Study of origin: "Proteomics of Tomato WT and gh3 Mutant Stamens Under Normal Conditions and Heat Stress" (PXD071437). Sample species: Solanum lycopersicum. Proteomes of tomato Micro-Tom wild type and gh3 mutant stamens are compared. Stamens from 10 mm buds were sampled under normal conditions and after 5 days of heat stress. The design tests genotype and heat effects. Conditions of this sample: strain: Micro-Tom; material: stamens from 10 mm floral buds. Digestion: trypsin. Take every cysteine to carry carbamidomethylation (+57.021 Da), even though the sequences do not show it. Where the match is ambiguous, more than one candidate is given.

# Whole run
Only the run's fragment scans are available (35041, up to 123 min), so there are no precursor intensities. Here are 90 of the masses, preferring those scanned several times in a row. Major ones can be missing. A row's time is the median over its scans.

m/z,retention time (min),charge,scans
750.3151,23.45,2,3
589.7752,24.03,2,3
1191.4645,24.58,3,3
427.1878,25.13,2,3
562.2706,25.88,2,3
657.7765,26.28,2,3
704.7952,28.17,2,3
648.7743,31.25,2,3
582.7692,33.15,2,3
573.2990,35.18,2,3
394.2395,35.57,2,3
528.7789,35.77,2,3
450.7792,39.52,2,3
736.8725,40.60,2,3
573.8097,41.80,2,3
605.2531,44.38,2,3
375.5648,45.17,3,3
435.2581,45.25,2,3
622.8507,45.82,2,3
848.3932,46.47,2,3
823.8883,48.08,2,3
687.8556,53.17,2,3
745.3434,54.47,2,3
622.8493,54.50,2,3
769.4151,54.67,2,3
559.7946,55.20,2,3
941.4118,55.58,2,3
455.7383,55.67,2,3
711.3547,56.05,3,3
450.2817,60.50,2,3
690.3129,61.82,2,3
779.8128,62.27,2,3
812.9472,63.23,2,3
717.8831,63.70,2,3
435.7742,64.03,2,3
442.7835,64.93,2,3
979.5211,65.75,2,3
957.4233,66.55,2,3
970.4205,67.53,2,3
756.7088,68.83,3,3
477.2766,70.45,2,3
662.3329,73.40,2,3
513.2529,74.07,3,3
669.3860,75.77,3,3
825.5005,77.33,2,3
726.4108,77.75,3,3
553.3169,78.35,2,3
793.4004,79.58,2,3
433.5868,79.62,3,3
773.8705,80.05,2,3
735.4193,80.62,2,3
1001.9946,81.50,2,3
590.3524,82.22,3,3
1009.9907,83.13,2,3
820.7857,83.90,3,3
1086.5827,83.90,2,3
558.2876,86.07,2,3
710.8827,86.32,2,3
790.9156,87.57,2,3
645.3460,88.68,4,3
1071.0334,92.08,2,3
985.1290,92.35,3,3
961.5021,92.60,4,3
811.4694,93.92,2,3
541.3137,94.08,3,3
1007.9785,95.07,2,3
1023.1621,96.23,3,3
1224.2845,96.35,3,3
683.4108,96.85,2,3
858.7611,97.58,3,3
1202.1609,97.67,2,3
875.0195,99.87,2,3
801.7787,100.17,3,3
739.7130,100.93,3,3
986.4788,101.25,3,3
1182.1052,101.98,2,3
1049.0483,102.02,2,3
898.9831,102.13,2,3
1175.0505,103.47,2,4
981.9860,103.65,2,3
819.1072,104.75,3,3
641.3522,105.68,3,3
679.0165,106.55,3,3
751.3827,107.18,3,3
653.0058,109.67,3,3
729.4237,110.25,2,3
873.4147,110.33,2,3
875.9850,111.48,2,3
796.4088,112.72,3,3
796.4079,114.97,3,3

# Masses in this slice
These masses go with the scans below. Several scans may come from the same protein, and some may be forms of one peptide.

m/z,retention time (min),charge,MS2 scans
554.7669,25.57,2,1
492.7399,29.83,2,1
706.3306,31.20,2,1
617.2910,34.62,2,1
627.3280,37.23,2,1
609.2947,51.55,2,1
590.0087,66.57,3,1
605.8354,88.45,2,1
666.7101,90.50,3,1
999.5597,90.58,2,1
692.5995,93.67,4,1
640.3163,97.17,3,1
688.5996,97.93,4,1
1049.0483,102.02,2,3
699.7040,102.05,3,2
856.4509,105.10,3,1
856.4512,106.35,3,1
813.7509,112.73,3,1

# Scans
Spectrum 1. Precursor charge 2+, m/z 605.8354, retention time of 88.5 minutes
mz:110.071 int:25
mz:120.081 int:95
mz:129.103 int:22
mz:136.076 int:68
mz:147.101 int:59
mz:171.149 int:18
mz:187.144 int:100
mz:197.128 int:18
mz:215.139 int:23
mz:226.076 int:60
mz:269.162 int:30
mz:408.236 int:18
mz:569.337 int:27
Peak annotations: {"110.071": "Imm-H", "187.144": "a2", "197.128": "b2-H2O", "215.139": "b2", "269.162": "y2"}
Leading candidate: TLEAIVDTVHL
Conf.: toss-up
Protein: Uncharacterized protein (LOC101258154, A0A3Q7GM48), if the peptide is right

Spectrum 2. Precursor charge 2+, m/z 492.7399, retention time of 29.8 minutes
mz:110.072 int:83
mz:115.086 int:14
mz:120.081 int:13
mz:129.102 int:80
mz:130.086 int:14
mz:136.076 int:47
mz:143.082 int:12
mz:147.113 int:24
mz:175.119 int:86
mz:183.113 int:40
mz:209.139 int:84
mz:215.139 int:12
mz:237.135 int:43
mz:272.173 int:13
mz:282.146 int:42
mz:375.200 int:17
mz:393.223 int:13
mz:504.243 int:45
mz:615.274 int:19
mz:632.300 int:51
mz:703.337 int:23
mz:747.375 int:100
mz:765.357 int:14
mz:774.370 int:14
Peak annotations: {"175.119": "y1", "183.113": "a2", "282.146": "b3", "375.200": "y3", "504.243": "y4", "615.274": "y5-NH3", "632.300": "y5", "703.337": "y6", "774.370": "y7"}
Leading candidate: [Gln->pyro-Glu]-QVAAQEAER
Conf.: near certain
Protein: Band 7 domain-containing protein (A0A3Q7IB34)

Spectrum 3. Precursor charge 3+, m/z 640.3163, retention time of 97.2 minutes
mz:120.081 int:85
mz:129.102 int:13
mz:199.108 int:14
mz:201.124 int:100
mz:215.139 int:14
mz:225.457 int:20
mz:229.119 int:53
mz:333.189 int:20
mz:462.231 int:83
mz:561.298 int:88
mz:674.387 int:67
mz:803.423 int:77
Peak annotations: {"120.081": "Imm-F", "201.124": "int VE-CO", "229.119": "int VE", "333.189": "y3", "462.231": "y4", "561.298": "y5", "674.387": "y6", "803.423": "y7"}
Leading candidate: GTDNIEPEFLELVEASR
Conf.: very likely
Protein: Hexose transporter (ht2, Q9STA8)

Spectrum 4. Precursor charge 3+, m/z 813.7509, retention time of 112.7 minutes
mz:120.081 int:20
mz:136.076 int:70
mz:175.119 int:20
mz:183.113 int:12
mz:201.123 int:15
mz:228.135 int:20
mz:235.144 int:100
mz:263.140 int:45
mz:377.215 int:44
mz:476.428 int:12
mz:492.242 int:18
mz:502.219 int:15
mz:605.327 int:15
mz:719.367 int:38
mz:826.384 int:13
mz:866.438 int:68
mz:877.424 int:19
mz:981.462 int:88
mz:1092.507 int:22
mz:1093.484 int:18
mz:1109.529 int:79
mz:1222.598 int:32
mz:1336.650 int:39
Peak annotations: {"120.081": "Imm-F", "136.076": "Imm-Y", "175.119": "y1", "183.113": "int LS-H2O", "201.123": "int LS", "228.135": "int LN", "235.144": "a2", "263.140": "b2", "377.215": "y3", "492.242": "y4", "605.327": "y5", "719.367": "y6", "866.438": "y7", "877.424": "b8", "981.462": "y8", "1092.507": "y9-NH3", "1109.529": "y9", "1222.598": "y10", "1336.650": "y11"}
Leading candidate: VYLSADDLLLNLQDFNLDTTR
Conf.: near certain
Protein: Band 7 domain-containing protein (A0A3Q7IB34)

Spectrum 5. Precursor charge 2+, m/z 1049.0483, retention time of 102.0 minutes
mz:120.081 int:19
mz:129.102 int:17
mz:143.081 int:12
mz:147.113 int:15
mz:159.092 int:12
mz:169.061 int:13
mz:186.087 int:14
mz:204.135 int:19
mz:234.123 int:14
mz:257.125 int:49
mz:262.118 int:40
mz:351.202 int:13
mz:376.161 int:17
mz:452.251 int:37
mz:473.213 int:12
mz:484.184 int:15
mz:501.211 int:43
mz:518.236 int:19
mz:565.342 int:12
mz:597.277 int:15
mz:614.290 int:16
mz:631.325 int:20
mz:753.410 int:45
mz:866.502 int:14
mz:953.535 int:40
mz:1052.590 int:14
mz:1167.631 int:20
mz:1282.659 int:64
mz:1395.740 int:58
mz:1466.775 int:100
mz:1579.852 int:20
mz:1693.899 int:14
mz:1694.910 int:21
Peak annotations: {"120.081": "Imm-F", "129.102": "y1-H2O", "143.081": "b2", "147.113": "y1", "186.087": "int AN", "204.135": "y2", "234.123": "int NF-CO", "257.125": "b3", "262.118": "int NF", "351.202": "y3", "376.161": "int NFN", "452.251": "y4", "501.211": "b5-NH3", "518.236": "b5", "565.342": "y5", "614.290": "b6-NH3", "631.325": "b6", "753.410": "y7", "866.502": "y8", "953.535": "y9", "1052.590": "y10", "1167.631": "y11", "1282.659": "y12", "1395.740": "y13", "1466.775": "y14", "1579.852": "y15", "1693.899": "y16", "1694.910": "y16 isotope"}
Leading candidate: AANFNIALDDVSITSLTFGK
Conf.: near certain
Protein: Band 7 domain-containing protein (A0A3Q7IB34)

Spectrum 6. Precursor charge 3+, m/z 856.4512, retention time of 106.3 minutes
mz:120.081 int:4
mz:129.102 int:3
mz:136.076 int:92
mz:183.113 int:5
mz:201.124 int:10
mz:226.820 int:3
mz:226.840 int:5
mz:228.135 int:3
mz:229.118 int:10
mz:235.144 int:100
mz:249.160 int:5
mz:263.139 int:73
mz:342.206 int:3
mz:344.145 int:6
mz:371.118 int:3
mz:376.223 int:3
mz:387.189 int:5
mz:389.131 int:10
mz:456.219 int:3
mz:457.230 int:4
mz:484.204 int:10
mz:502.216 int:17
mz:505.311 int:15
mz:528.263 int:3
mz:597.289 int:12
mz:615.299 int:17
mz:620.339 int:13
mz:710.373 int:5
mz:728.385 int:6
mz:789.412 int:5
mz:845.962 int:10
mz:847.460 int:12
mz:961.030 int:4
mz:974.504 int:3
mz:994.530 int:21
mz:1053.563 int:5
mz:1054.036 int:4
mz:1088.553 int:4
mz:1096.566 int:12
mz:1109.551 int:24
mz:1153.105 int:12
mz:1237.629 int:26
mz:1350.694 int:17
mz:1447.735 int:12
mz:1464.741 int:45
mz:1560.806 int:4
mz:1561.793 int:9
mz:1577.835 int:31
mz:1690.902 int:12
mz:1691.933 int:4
Relative to scan 4, the neutral mass is about 128.10 Da heavier. Shared peaks include that scan's b2. Moved by the same mass: scan 4's y3 to 505.311 (y4 here), y4 to 620.339 (y5 here), y6 to 847.460 (y7 here), y7 to 994.530 (y8 here), y8 to 1109.551 (y9 here).
Peak annotations: {"120.081": "Imm-F", "129.102": "y1-H2O", "136.076": "Imm-Y", "183.113": "int LS-H2O", "201.124": "int LS", "228.135": "int LN", "229.118": "int DL", "235.144": "a2", "263.139": "b2", "344.145": "int DDL", "376.223": "b3", "387.189": "int LSAD", "389.131": "int SADD", "457.230": "int DDLL", "505.311": "y4", "620.339": "y5", "789.412": "y13^2+", "845.962": "y14^2+", "847.460": "y7", "994.530": "y8", "1096.566": "y19^2+", "1109.551": "y9", "1153.105": "y20^2+", "1237.629": "y10", "1350.694": "y11", "1447.735": "y12-NH3", "1464.741": "y12", "1560.806": "y13-NH3", "1577.835": "y13", "1690.902": "y14"}
Leading candidate: VYLSADDLLLNLQDFNLDTTRK
Conf.: near certain
Protein: Band 7 domain-containing protein (A0A3Q7IB34)

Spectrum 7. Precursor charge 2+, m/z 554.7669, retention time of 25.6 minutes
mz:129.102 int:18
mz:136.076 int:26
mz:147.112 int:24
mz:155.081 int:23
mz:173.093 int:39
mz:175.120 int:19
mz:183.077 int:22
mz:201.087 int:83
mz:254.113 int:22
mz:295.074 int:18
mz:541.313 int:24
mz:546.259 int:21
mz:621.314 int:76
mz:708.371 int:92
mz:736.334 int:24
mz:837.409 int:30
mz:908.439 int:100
Peak annotations: {"129.102": "y1-H2O", "147.112": "y1", "173.093": "a2", "183.077": "b2-H2O", "201.087": "b2", "254.113": "b3-H2O", "546.259": "precursor-NH3^2+", "708.371": "y5", "837.409": "y6", "908.439": "y7"}
Leading candidate: EAAEEEFRK
Conf.: near certain
Protein: Uncharacterized protein (LOC101258154, A0A3Q7GM48)

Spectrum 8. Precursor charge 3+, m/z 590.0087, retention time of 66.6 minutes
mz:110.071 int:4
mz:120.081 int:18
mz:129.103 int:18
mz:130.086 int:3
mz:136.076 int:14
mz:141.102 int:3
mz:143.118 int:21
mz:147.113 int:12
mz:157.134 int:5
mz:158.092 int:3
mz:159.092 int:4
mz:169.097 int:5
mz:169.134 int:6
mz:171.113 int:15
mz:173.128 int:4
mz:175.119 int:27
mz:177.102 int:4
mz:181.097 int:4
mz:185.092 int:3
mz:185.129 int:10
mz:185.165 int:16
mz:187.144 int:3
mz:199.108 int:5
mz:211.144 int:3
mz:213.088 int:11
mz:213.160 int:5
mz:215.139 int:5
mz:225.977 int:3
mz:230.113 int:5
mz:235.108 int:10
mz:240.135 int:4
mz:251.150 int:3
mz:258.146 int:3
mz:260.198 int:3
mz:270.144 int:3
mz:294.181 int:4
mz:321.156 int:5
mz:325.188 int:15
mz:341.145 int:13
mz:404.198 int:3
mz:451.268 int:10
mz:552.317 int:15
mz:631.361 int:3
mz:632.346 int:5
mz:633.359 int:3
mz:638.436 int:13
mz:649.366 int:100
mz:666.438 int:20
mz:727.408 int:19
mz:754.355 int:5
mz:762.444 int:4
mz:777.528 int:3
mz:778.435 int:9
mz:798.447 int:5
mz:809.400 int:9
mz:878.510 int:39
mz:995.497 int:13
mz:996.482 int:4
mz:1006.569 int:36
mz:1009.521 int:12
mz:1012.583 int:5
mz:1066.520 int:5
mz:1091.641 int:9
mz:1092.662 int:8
Peak annotations: {"136.076": "Imm-Y", "158.092": "y1-NH3", "171.113": "int PT-CO", "175.119": "y1", "181.097": "int PT-H2O", "185.092": "int PD-CO", "185.165": "a2", "187.144": "int LT-CO", "199.108": "int PT", "211.144": "int LP", "213.088": "int PD", "213.160": "b2", "215.139": "int LT", "294.181": "int PVP", "321.156": "y2-NH3", "325.188": "y5^2+", "341.145": "int PDQ", "451.268": "y3", "552.317": "y4", "631.361": "y5-H2O", "632.346": "y5-NH3", "638.436": "a6", "649.366": "y5", "666.438": "b6", "778.435": "y13^2+", "878.510": "b8", "1006.569": "b9"}
Leading candidate: VLTRPVPDQLPTIYR
Conf.: near certain
Protein: a variant or close relative of Band 7 domain-containing protein (A0A3Q7IB34)

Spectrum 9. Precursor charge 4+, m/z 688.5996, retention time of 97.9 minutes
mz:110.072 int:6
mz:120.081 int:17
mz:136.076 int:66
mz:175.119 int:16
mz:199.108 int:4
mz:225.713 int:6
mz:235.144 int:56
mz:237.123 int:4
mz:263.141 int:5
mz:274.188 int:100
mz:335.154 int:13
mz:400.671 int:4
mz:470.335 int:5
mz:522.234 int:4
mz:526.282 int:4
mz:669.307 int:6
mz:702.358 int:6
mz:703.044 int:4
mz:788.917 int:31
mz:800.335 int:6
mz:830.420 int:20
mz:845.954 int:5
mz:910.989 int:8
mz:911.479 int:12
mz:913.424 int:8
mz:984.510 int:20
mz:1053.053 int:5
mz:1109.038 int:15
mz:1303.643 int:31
Peak annotations: {"110.072": "Imm-H", "120.081": "Imm-F", "136.076": "Imm-Y", "175.119": "y1", "235.144": "a2", "263.141": "b2", "274.188": "y2", "522.234": "int PEGTH", "526.282": "y12^3+", "702.358": "y16^3+", "788.917": "y12^2+", "830.420": "y20^3+", "910.989": "y14^2+", "913.424": "b8-H2O", "984.510": "y15^2+", "1053.053": "y16^2+"}
Leading candidate: VYPEGTHFMIPWFERPVIYDVR
Conf.: very likely
Protein: Band 7 domain-containing protein (A0A3Q7IB34)

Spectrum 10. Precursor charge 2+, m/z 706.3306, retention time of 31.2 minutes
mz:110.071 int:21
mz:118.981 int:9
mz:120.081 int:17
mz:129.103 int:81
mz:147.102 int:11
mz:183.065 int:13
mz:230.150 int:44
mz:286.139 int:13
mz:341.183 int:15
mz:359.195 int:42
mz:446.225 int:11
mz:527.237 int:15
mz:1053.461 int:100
Peak annotations: {"129.103": "y1-H2O", "230.150": "b2", "286.139": "int GLD", "341.183": "b3-H2O", "359.195": "b3", "527.237": "y9^2+", "1053.461": "y9"}
Leading candidate: TKEPGLDSNYCK
Conf.: toss-up
Protein: Hexose transporter (ht2, Q9STA8), if the peptide is right

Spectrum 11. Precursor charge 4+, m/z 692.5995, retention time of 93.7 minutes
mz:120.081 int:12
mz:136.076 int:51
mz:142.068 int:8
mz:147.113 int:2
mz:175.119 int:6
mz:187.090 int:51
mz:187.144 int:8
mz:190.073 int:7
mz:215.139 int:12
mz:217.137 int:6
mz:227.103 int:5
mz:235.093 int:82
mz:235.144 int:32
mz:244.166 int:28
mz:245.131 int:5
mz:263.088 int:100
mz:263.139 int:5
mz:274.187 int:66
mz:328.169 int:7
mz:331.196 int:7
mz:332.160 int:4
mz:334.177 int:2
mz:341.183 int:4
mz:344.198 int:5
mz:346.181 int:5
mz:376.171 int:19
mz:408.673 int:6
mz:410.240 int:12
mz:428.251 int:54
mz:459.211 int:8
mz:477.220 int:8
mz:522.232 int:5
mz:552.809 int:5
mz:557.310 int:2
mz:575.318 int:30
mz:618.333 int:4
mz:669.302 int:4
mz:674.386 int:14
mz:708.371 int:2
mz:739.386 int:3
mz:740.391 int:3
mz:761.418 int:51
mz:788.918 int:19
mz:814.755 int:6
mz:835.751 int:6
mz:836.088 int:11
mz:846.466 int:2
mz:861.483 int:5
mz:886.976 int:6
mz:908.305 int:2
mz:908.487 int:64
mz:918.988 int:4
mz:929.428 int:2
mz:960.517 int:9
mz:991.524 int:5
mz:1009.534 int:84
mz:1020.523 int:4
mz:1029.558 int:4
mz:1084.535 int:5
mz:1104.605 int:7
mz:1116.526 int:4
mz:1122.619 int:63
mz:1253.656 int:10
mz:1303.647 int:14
Compared with scan 9, this peptide measures about 16.00 Da heavier. Recurring here: that scan's b2, y1, y2 and y12^2+. Moved by the same mass, divided by the ion's charge: that scan's y20^3+ to 835.751.
Peak annotations: {"120.081": "Imm-F", "136.076": "Imm-Y", "175.119": "y1", "235.144": "a2", "245.131": "b2-H2O", "263.139": "b2", "274.187": "y2", "522.232": "int PEGTH", "669.302": "int PEGTHF", "740.391": "y11^2+", "788.918": "y12^2+", "835.751": "y20^3+", "836.088": "y20^3+ isotope", "861.483": "y7"}
Leading candidate: VYPEGTHFM[Oxidation]IPWFERPVIYDVR
Conf.: very likely
Protein: Band 7 domain-containing protein (A0A3Q7IB34)

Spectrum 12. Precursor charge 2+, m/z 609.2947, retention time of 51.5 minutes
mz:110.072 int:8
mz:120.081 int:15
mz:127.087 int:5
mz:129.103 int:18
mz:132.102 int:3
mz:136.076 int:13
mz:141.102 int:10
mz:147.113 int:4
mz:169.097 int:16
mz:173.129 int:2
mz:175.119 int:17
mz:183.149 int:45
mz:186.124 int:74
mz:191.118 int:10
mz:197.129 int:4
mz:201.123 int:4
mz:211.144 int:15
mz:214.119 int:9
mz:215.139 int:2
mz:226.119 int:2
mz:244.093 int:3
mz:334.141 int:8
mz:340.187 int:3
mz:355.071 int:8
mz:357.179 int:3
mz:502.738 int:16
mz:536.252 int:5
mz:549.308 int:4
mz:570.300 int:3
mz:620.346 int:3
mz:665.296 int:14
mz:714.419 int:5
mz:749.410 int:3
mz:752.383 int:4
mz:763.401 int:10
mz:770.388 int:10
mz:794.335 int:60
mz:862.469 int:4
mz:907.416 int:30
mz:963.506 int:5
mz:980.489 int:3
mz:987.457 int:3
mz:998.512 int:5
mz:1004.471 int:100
Peak annotations: {"175.119": "y1", "183.149": "int PI-CO", "186.124": "a2", "197.129": "int VP", "211.144": "int PI", "214.119": "b2", "340.187": "int PIE", "502.738": "y8^2+", "536.252": "y4", "665.296": "y5", "794.335": "y6", "907.416": "y7", "987.457": "y8-NH3", "1004.471": "y8"}
Leading candidate: NVPIEEMTER
Conf.: near certain
Protein: Hexose transporter (ht2, Q9STA8)

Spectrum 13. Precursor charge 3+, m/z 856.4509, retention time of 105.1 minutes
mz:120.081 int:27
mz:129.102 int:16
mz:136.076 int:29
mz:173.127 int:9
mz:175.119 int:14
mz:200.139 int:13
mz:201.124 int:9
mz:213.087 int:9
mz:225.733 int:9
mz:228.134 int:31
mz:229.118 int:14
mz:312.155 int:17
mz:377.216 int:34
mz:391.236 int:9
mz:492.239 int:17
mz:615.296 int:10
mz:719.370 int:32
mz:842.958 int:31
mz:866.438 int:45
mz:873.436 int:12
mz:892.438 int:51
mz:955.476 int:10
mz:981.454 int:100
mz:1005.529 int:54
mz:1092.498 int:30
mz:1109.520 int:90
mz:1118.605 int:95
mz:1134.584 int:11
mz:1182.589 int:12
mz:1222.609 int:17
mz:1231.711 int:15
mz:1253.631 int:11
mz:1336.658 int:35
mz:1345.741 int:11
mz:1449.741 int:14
Relative to scan 4, this peptide measures about 128.10 Da heavier. The peaks in common include that scan's y3, y4, y6, y7, y8, y9, y10 and y11. Moved by the same mass: that scan's b2 to 391.236 (b3 here), b8 to 1005.529 (b9 here).
Peak annotations: {"120.081": "Imm-F", "136.076": "Imm-Y", "173.127": "int LS-CO", "175.119": "y1", "200.139": "int LN-CO", "201.124": "int LS", "228.134": "int LN", "229.118": "int DL", "377.216": "y3", "391.236": "b3", "492.239": "y4", "719.370": "y6", "842.958": "b15-NH3^2+", "866.438": "y7", "892.438": "b8", "981.454": "y8", "1005.529": "b9", "1092.498": "y9-NH3", "1109.520": "y9", "1118.605": "b10", "1222.609": "y10", "1231.711": "b11", "1336.658": "y11", "1345.741": "b12", "1449.741": "y12"}
Leading candidate: KVYLSADDLLLNLQDFNLDTTR
Conf.: near certain
Protein: Band 7 domain-containing protein (A0A3Q7IB34)

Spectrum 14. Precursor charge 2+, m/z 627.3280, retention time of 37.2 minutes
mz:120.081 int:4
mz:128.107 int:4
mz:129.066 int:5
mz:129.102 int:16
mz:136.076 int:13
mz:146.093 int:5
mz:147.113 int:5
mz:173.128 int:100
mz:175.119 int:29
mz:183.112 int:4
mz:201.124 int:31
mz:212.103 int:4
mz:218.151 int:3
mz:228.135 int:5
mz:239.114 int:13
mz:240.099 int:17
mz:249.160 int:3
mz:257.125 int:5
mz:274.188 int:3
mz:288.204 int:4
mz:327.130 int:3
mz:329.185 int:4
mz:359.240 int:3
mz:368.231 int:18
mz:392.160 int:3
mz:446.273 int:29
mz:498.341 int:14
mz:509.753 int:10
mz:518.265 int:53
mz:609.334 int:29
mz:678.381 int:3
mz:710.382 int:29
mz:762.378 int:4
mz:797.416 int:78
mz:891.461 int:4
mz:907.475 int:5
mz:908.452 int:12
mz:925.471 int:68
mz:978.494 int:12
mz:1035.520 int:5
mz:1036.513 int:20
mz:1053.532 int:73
Peak annotations: {"136.076": "Imm-Y", "173.128": "a2", "175.119": "y1", "183.112": "b2-H2O", "201.124": "b2", "228.135": "int VQ", "257.125": "int QQ", "288.204": "y2", "329.185": "b3", "359.240": "y3", "446.273": "y4", "518.265": "y9-H2O^2+", "609.334": "y5", "710.382": "y6", "797.416": "y7", "907.475": "y8-H2O", "908.452": "y8-NH3", "925.471": "y8", "1035.520": "y9-H2O", "1036.513": "y9-NH3", "1053.532": "y9"}
Leading candidate: TVQQSTYSAIR
Conf.: near certain
Protein: Uncharacterized protein (A0A3Q7EDZ1)

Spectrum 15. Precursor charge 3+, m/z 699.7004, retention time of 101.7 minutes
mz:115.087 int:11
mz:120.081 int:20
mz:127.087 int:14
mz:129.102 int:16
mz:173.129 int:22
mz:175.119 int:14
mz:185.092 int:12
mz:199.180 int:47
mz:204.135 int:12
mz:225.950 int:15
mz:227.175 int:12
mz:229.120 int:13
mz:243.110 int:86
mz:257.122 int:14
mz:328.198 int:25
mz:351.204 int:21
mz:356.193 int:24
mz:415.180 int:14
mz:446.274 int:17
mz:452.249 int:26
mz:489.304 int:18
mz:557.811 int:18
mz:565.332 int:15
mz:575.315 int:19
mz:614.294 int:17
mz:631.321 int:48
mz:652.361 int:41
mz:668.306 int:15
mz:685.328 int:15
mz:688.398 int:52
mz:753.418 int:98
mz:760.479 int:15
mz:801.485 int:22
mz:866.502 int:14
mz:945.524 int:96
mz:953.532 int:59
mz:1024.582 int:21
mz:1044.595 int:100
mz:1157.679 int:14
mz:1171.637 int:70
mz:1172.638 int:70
The same neutral mass as scan 5, at another charge and at about the same time. The peaks in common include scan 5's b6, y2, y3, y4, y5, y7, y8 and y9.
Peak annotations: {"115.087": "a2", "120.081": "Imm-F", "129.102": "y1-H2O", "204.135": "y2", "257.122": "b3", "351.204": "y3", "415.180": "int ALDD", "452.249": "y4", "565.332": "y5", "575.315": "y11-H2O^2+", "614.294": "b6-NH3", "631.321": "b6", "652.361": "y6", "685.328": "b7-NH3", "753.418": "y7", "866.502": "y8", "953.532": "y9"}
Leading candidate: AANFNIALDDVSITSLTFGK
Conf.: near certain
Protein: Band 7 domain-containing protein (A0A3Q7IB34)

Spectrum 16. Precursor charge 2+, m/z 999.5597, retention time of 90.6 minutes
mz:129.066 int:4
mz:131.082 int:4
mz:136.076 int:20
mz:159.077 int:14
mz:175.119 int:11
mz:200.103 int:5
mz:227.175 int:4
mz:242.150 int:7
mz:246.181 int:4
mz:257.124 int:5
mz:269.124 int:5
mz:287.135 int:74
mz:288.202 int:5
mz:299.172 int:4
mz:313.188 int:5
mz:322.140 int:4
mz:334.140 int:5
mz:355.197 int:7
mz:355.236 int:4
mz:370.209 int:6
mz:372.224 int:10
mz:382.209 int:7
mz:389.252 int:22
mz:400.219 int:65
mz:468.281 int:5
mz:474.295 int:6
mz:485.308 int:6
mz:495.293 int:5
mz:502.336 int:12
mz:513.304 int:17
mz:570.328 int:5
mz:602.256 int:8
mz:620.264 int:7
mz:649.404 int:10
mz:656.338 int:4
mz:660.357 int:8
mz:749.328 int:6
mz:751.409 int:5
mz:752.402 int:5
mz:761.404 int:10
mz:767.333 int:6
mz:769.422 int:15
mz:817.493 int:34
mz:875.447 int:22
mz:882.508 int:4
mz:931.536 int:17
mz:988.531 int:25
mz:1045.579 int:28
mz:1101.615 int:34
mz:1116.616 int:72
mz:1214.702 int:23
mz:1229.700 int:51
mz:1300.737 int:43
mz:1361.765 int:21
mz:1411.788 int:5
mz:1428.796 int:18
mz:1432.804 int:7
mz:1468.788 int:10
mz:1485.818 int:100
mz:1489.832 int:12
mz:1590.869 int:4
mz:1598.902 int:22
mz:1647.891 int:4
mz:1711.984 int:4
Peak annotations: {"131.082": "a2", "159.077": "b2", "175.119": "y1", "200.103": "int AQ", "227.175": "int LI", "242.150": "int QL", "257.124": "int GQA", "269.124": "b3-H2O", "287.135": "b3", "288.202": "y2", "299.172": "int IGQ", "313.188": "int AQL", "355.236": "int QLI", "370.209": "int IGQA", "372.224": "y3-NH3", "382.209": "b4-H2O", "389.252": "y3", "400.219": "b4", "485.308": "y4-NH3", "495.293": "b5-H2O", "502.336": "y4", "513.304": "b5", "570.328": "b6", "649.404": "y5", "751.409": "b8-H2O", "769.422": "b8", "817.493": "y7", "882.508": "b9", "931.536": "y8", "1045.579": "y9", "1116.616": "y10", "1229.700": "y11", "1300.737": "y12", "1428.796": "y13", "1468.788": "y14-NH3", "1485.818": "y14", "1598.902": "y15", "1711.984": "y16"}
Leading candidate: SAQLIGQAIANNPAFITLR
Conf.: near certain
Protein: Band 7 domain-containing protein (A0A3Q7IB34)

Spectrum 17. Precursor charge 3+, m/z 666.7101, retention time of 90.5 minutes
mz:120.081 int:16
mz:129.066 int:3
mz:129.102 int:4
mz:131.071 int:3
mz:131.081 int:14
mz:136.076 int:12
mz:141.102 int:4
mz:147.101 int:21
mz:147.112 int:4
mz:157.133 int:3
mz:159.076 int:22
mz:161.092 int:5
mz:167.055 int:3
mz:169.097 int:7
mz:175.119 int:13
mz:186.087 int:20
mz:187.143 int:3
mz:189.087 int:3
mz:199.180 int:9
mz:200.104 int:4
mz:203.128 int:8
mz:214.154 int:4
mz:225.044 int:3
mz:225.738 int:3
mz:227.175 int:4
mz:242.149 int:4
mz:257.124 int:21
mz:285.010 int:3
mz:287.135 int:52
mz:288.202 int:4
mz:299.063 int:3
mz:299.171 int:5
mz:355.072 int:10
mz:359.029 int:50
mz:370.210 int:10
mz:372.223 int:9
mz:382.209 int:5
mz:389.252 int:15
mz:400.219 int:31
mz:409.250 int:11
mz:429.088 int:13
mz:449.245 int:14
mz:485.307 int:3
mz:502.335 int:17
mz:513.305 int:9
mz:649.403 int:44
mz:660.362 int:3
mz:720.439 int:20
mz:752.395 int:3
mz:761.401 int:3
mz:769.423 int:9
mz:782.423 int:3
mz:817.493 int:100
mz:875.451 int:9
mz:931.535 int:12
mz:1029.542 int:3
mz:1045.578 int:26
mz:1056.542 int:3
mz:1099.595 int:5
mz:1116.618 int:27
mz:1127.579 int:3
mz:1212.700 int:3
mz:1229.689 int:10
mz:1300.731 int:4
Same neutral mass as scan 16, at another charge and at about the same time. The peaks in common include that scan's y4, y5, y7, y8, y9, y10, y11 and y12.
Peak annotations: {"120.081": "Imm-F", "131.081": "a2", "141.102": "int PA-CO", "159.076": "b2", "169.097": "int PA", "175.119": "y1", "186.087": "int GQ", "199.180": "int LI-CO", "200.104": "int AQ", "214.154": "int QL-CO", "227.175": "int LI", "242.149": "int QL", "257.124": "int GQA", "287.135": "b3", "288.202": "y2", "299.171": "int IGQ", "370.210": "int IGQA", "372.223": "y3-NH3", "382.209": "b4-H2O", "389.252": "y3", "400.219": "b4", "409.250": "y7^2+", "485.307": "y4-NH3", "502.335": "y4", "513.305": "b5", "649.403": "y5", "720.439": "y6", "752.395": "b8-NH3", "769.423": "b8", "817.493": "y7", "931.535": "y8", "1045.578": "y9", "1099.595": "y10-NH3", "1116.618": "y10", "1229.689": "y11", "1300.731": "y12"}
Leading candidate: SAQLIGQAIANNPAFITLR
Conf.: near certain
Protein: Band 7 domain-containing protein (A0A3Q7IB34)

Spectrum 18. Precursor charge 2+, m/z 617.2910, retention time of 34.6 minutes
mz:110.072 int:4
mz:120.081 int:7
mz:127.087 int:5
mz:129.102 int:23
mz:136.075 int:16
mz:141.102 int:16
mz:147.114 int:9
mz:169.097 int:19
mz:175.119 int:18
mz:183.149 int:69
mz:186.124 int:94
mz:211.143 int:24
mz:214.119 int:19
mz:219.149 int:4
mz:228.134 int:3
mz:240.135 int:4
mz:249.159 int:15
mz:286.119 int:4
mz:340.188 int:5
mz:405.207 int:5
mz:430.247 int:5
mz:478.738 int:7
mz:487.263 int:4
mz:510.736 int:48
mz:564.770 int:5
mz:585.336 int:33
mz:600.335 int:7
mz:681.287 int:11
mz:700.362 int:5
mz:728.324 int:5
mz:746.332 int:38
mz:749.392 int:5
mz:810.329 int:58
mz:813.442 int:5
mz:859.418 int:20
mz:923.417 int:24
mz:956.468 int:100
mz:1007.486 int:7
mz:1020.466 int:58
Against scan 12, the neutral mass is about 15.99 Da heavier. The peaks in common include that scan's b2 and y1. Moved by the same mass, divided by the ion's charge: that scan's y5 to 681.287, y6 to 810.329, y7 to 923.417, y8 to 1020.466, y8^2+ to 510.736.
Peak annotations: {"175.119": "y1", "183.149": "int PI-CO", "186.124": "a2", "211.143": "int PI", "214.119": "b2", "340.188": "int PIE", "405.207": "y3", "478.738": "y8-CH4SO^2+", "510.736": "y8^2+", "681.287": "y5", "746.332": "y6-CH4SO", "810.329": "y6", "859.418": "y7-CH4SO", "923.417": "y7", "956.468": "y8-CH4SO", "1020.466": "y8"}
Leading candidate: NVPIEEM[Oxidation]TER
Conf.: near certain
Protein: Hexose transporter (ht2, Q9STA8)

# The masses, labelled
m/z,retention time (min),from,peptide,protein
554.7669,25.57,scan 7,EAAEEEFRK,Uncharacterized protein (A0A3Q7GM48)
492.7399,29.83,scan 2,[Gln->pyro-Glu]-QVAAQEAER,Band 7 domain-containing protein (A0A3Q7IB34)
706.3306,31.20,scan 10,TKEPGLDSNYCK (uncertain),"ht2, if the peptide is right"
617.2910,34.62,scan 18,NVPIEEM[Oxidation]TER,ht2
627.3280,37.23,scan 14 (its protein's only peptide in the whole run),TVQQSTYSAIR,Uncharacterized protein (A0A3Q7EDZ1) (rests on one peptide)
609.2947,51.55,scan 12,NVPIEEMTER,ht2
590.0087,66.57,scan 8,VLTRPVPDQLPTIYR,a variant or close relative of Band 7 domain-containing protein (A0A3Q7IB34)
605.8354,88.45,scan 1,TLEAIVDTVHL (only a guess),"Uncharacterized protein (A0A3Q7GM48), if the peptide is right"
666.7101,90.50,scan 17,SAQLIGQAIANNPAFITLR,Band 7 domain-containing protein (A0A3Q7IB34)
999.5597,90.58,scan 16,SAQLIGQAIANNPAFITLR,Band 7 domain-containing protein (A0A3Q7IB34)
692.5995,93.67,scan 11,VYPEGTHFM[Oxidation]IPWFERPVIYDVR,Band 7 domain-containing protein (A0A3Q7IB34)
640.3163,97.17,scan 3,GTDNIEPEFLELVEASR,ht2
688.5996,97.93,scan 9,VYPEGTHFMIPWFERPVIYDVR,Band 7 domain-containing protein (A0A3Q7IB34)
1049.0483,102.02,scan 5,AANFNIALDDVSITSLTFGK,Band 7 domain-containing protein (A0A3Q7IB34)
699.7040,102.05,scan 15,AANFNIALDDVSITSLTFGK,Band 7 domain-containing protein (A0A3Q7IB34)
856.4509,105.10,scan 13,KVYLSADDLLLNLQDFNLDTTR,Band 7 domain-containing protein (A0A3Q7IB34)
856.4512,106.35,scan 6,VYLSADDLLLNLQDFNLDTTRK,Band 7 domain-containing protein (A0A3Q7IB34)
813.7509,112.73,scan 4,VYLSADDLLLNLQDFNLDTTR,Band 7 domain-containing protein (A0A3Q7IB34)

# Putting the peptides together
- Scans 2, 4, 5, 6, 8, 9, 11, 13, 15, 16 and 17: 8 peptides of Band 7 domain-containing protein (A0A3Q7IB34) or of its close relatives.
- Scans 3, 12 and 18: 2 peptides of Hexose transporter (ht2, Q9STA8). These scans cover residues 248-264 and 478-487 of its 523 residues. Scan 10 may belong here too.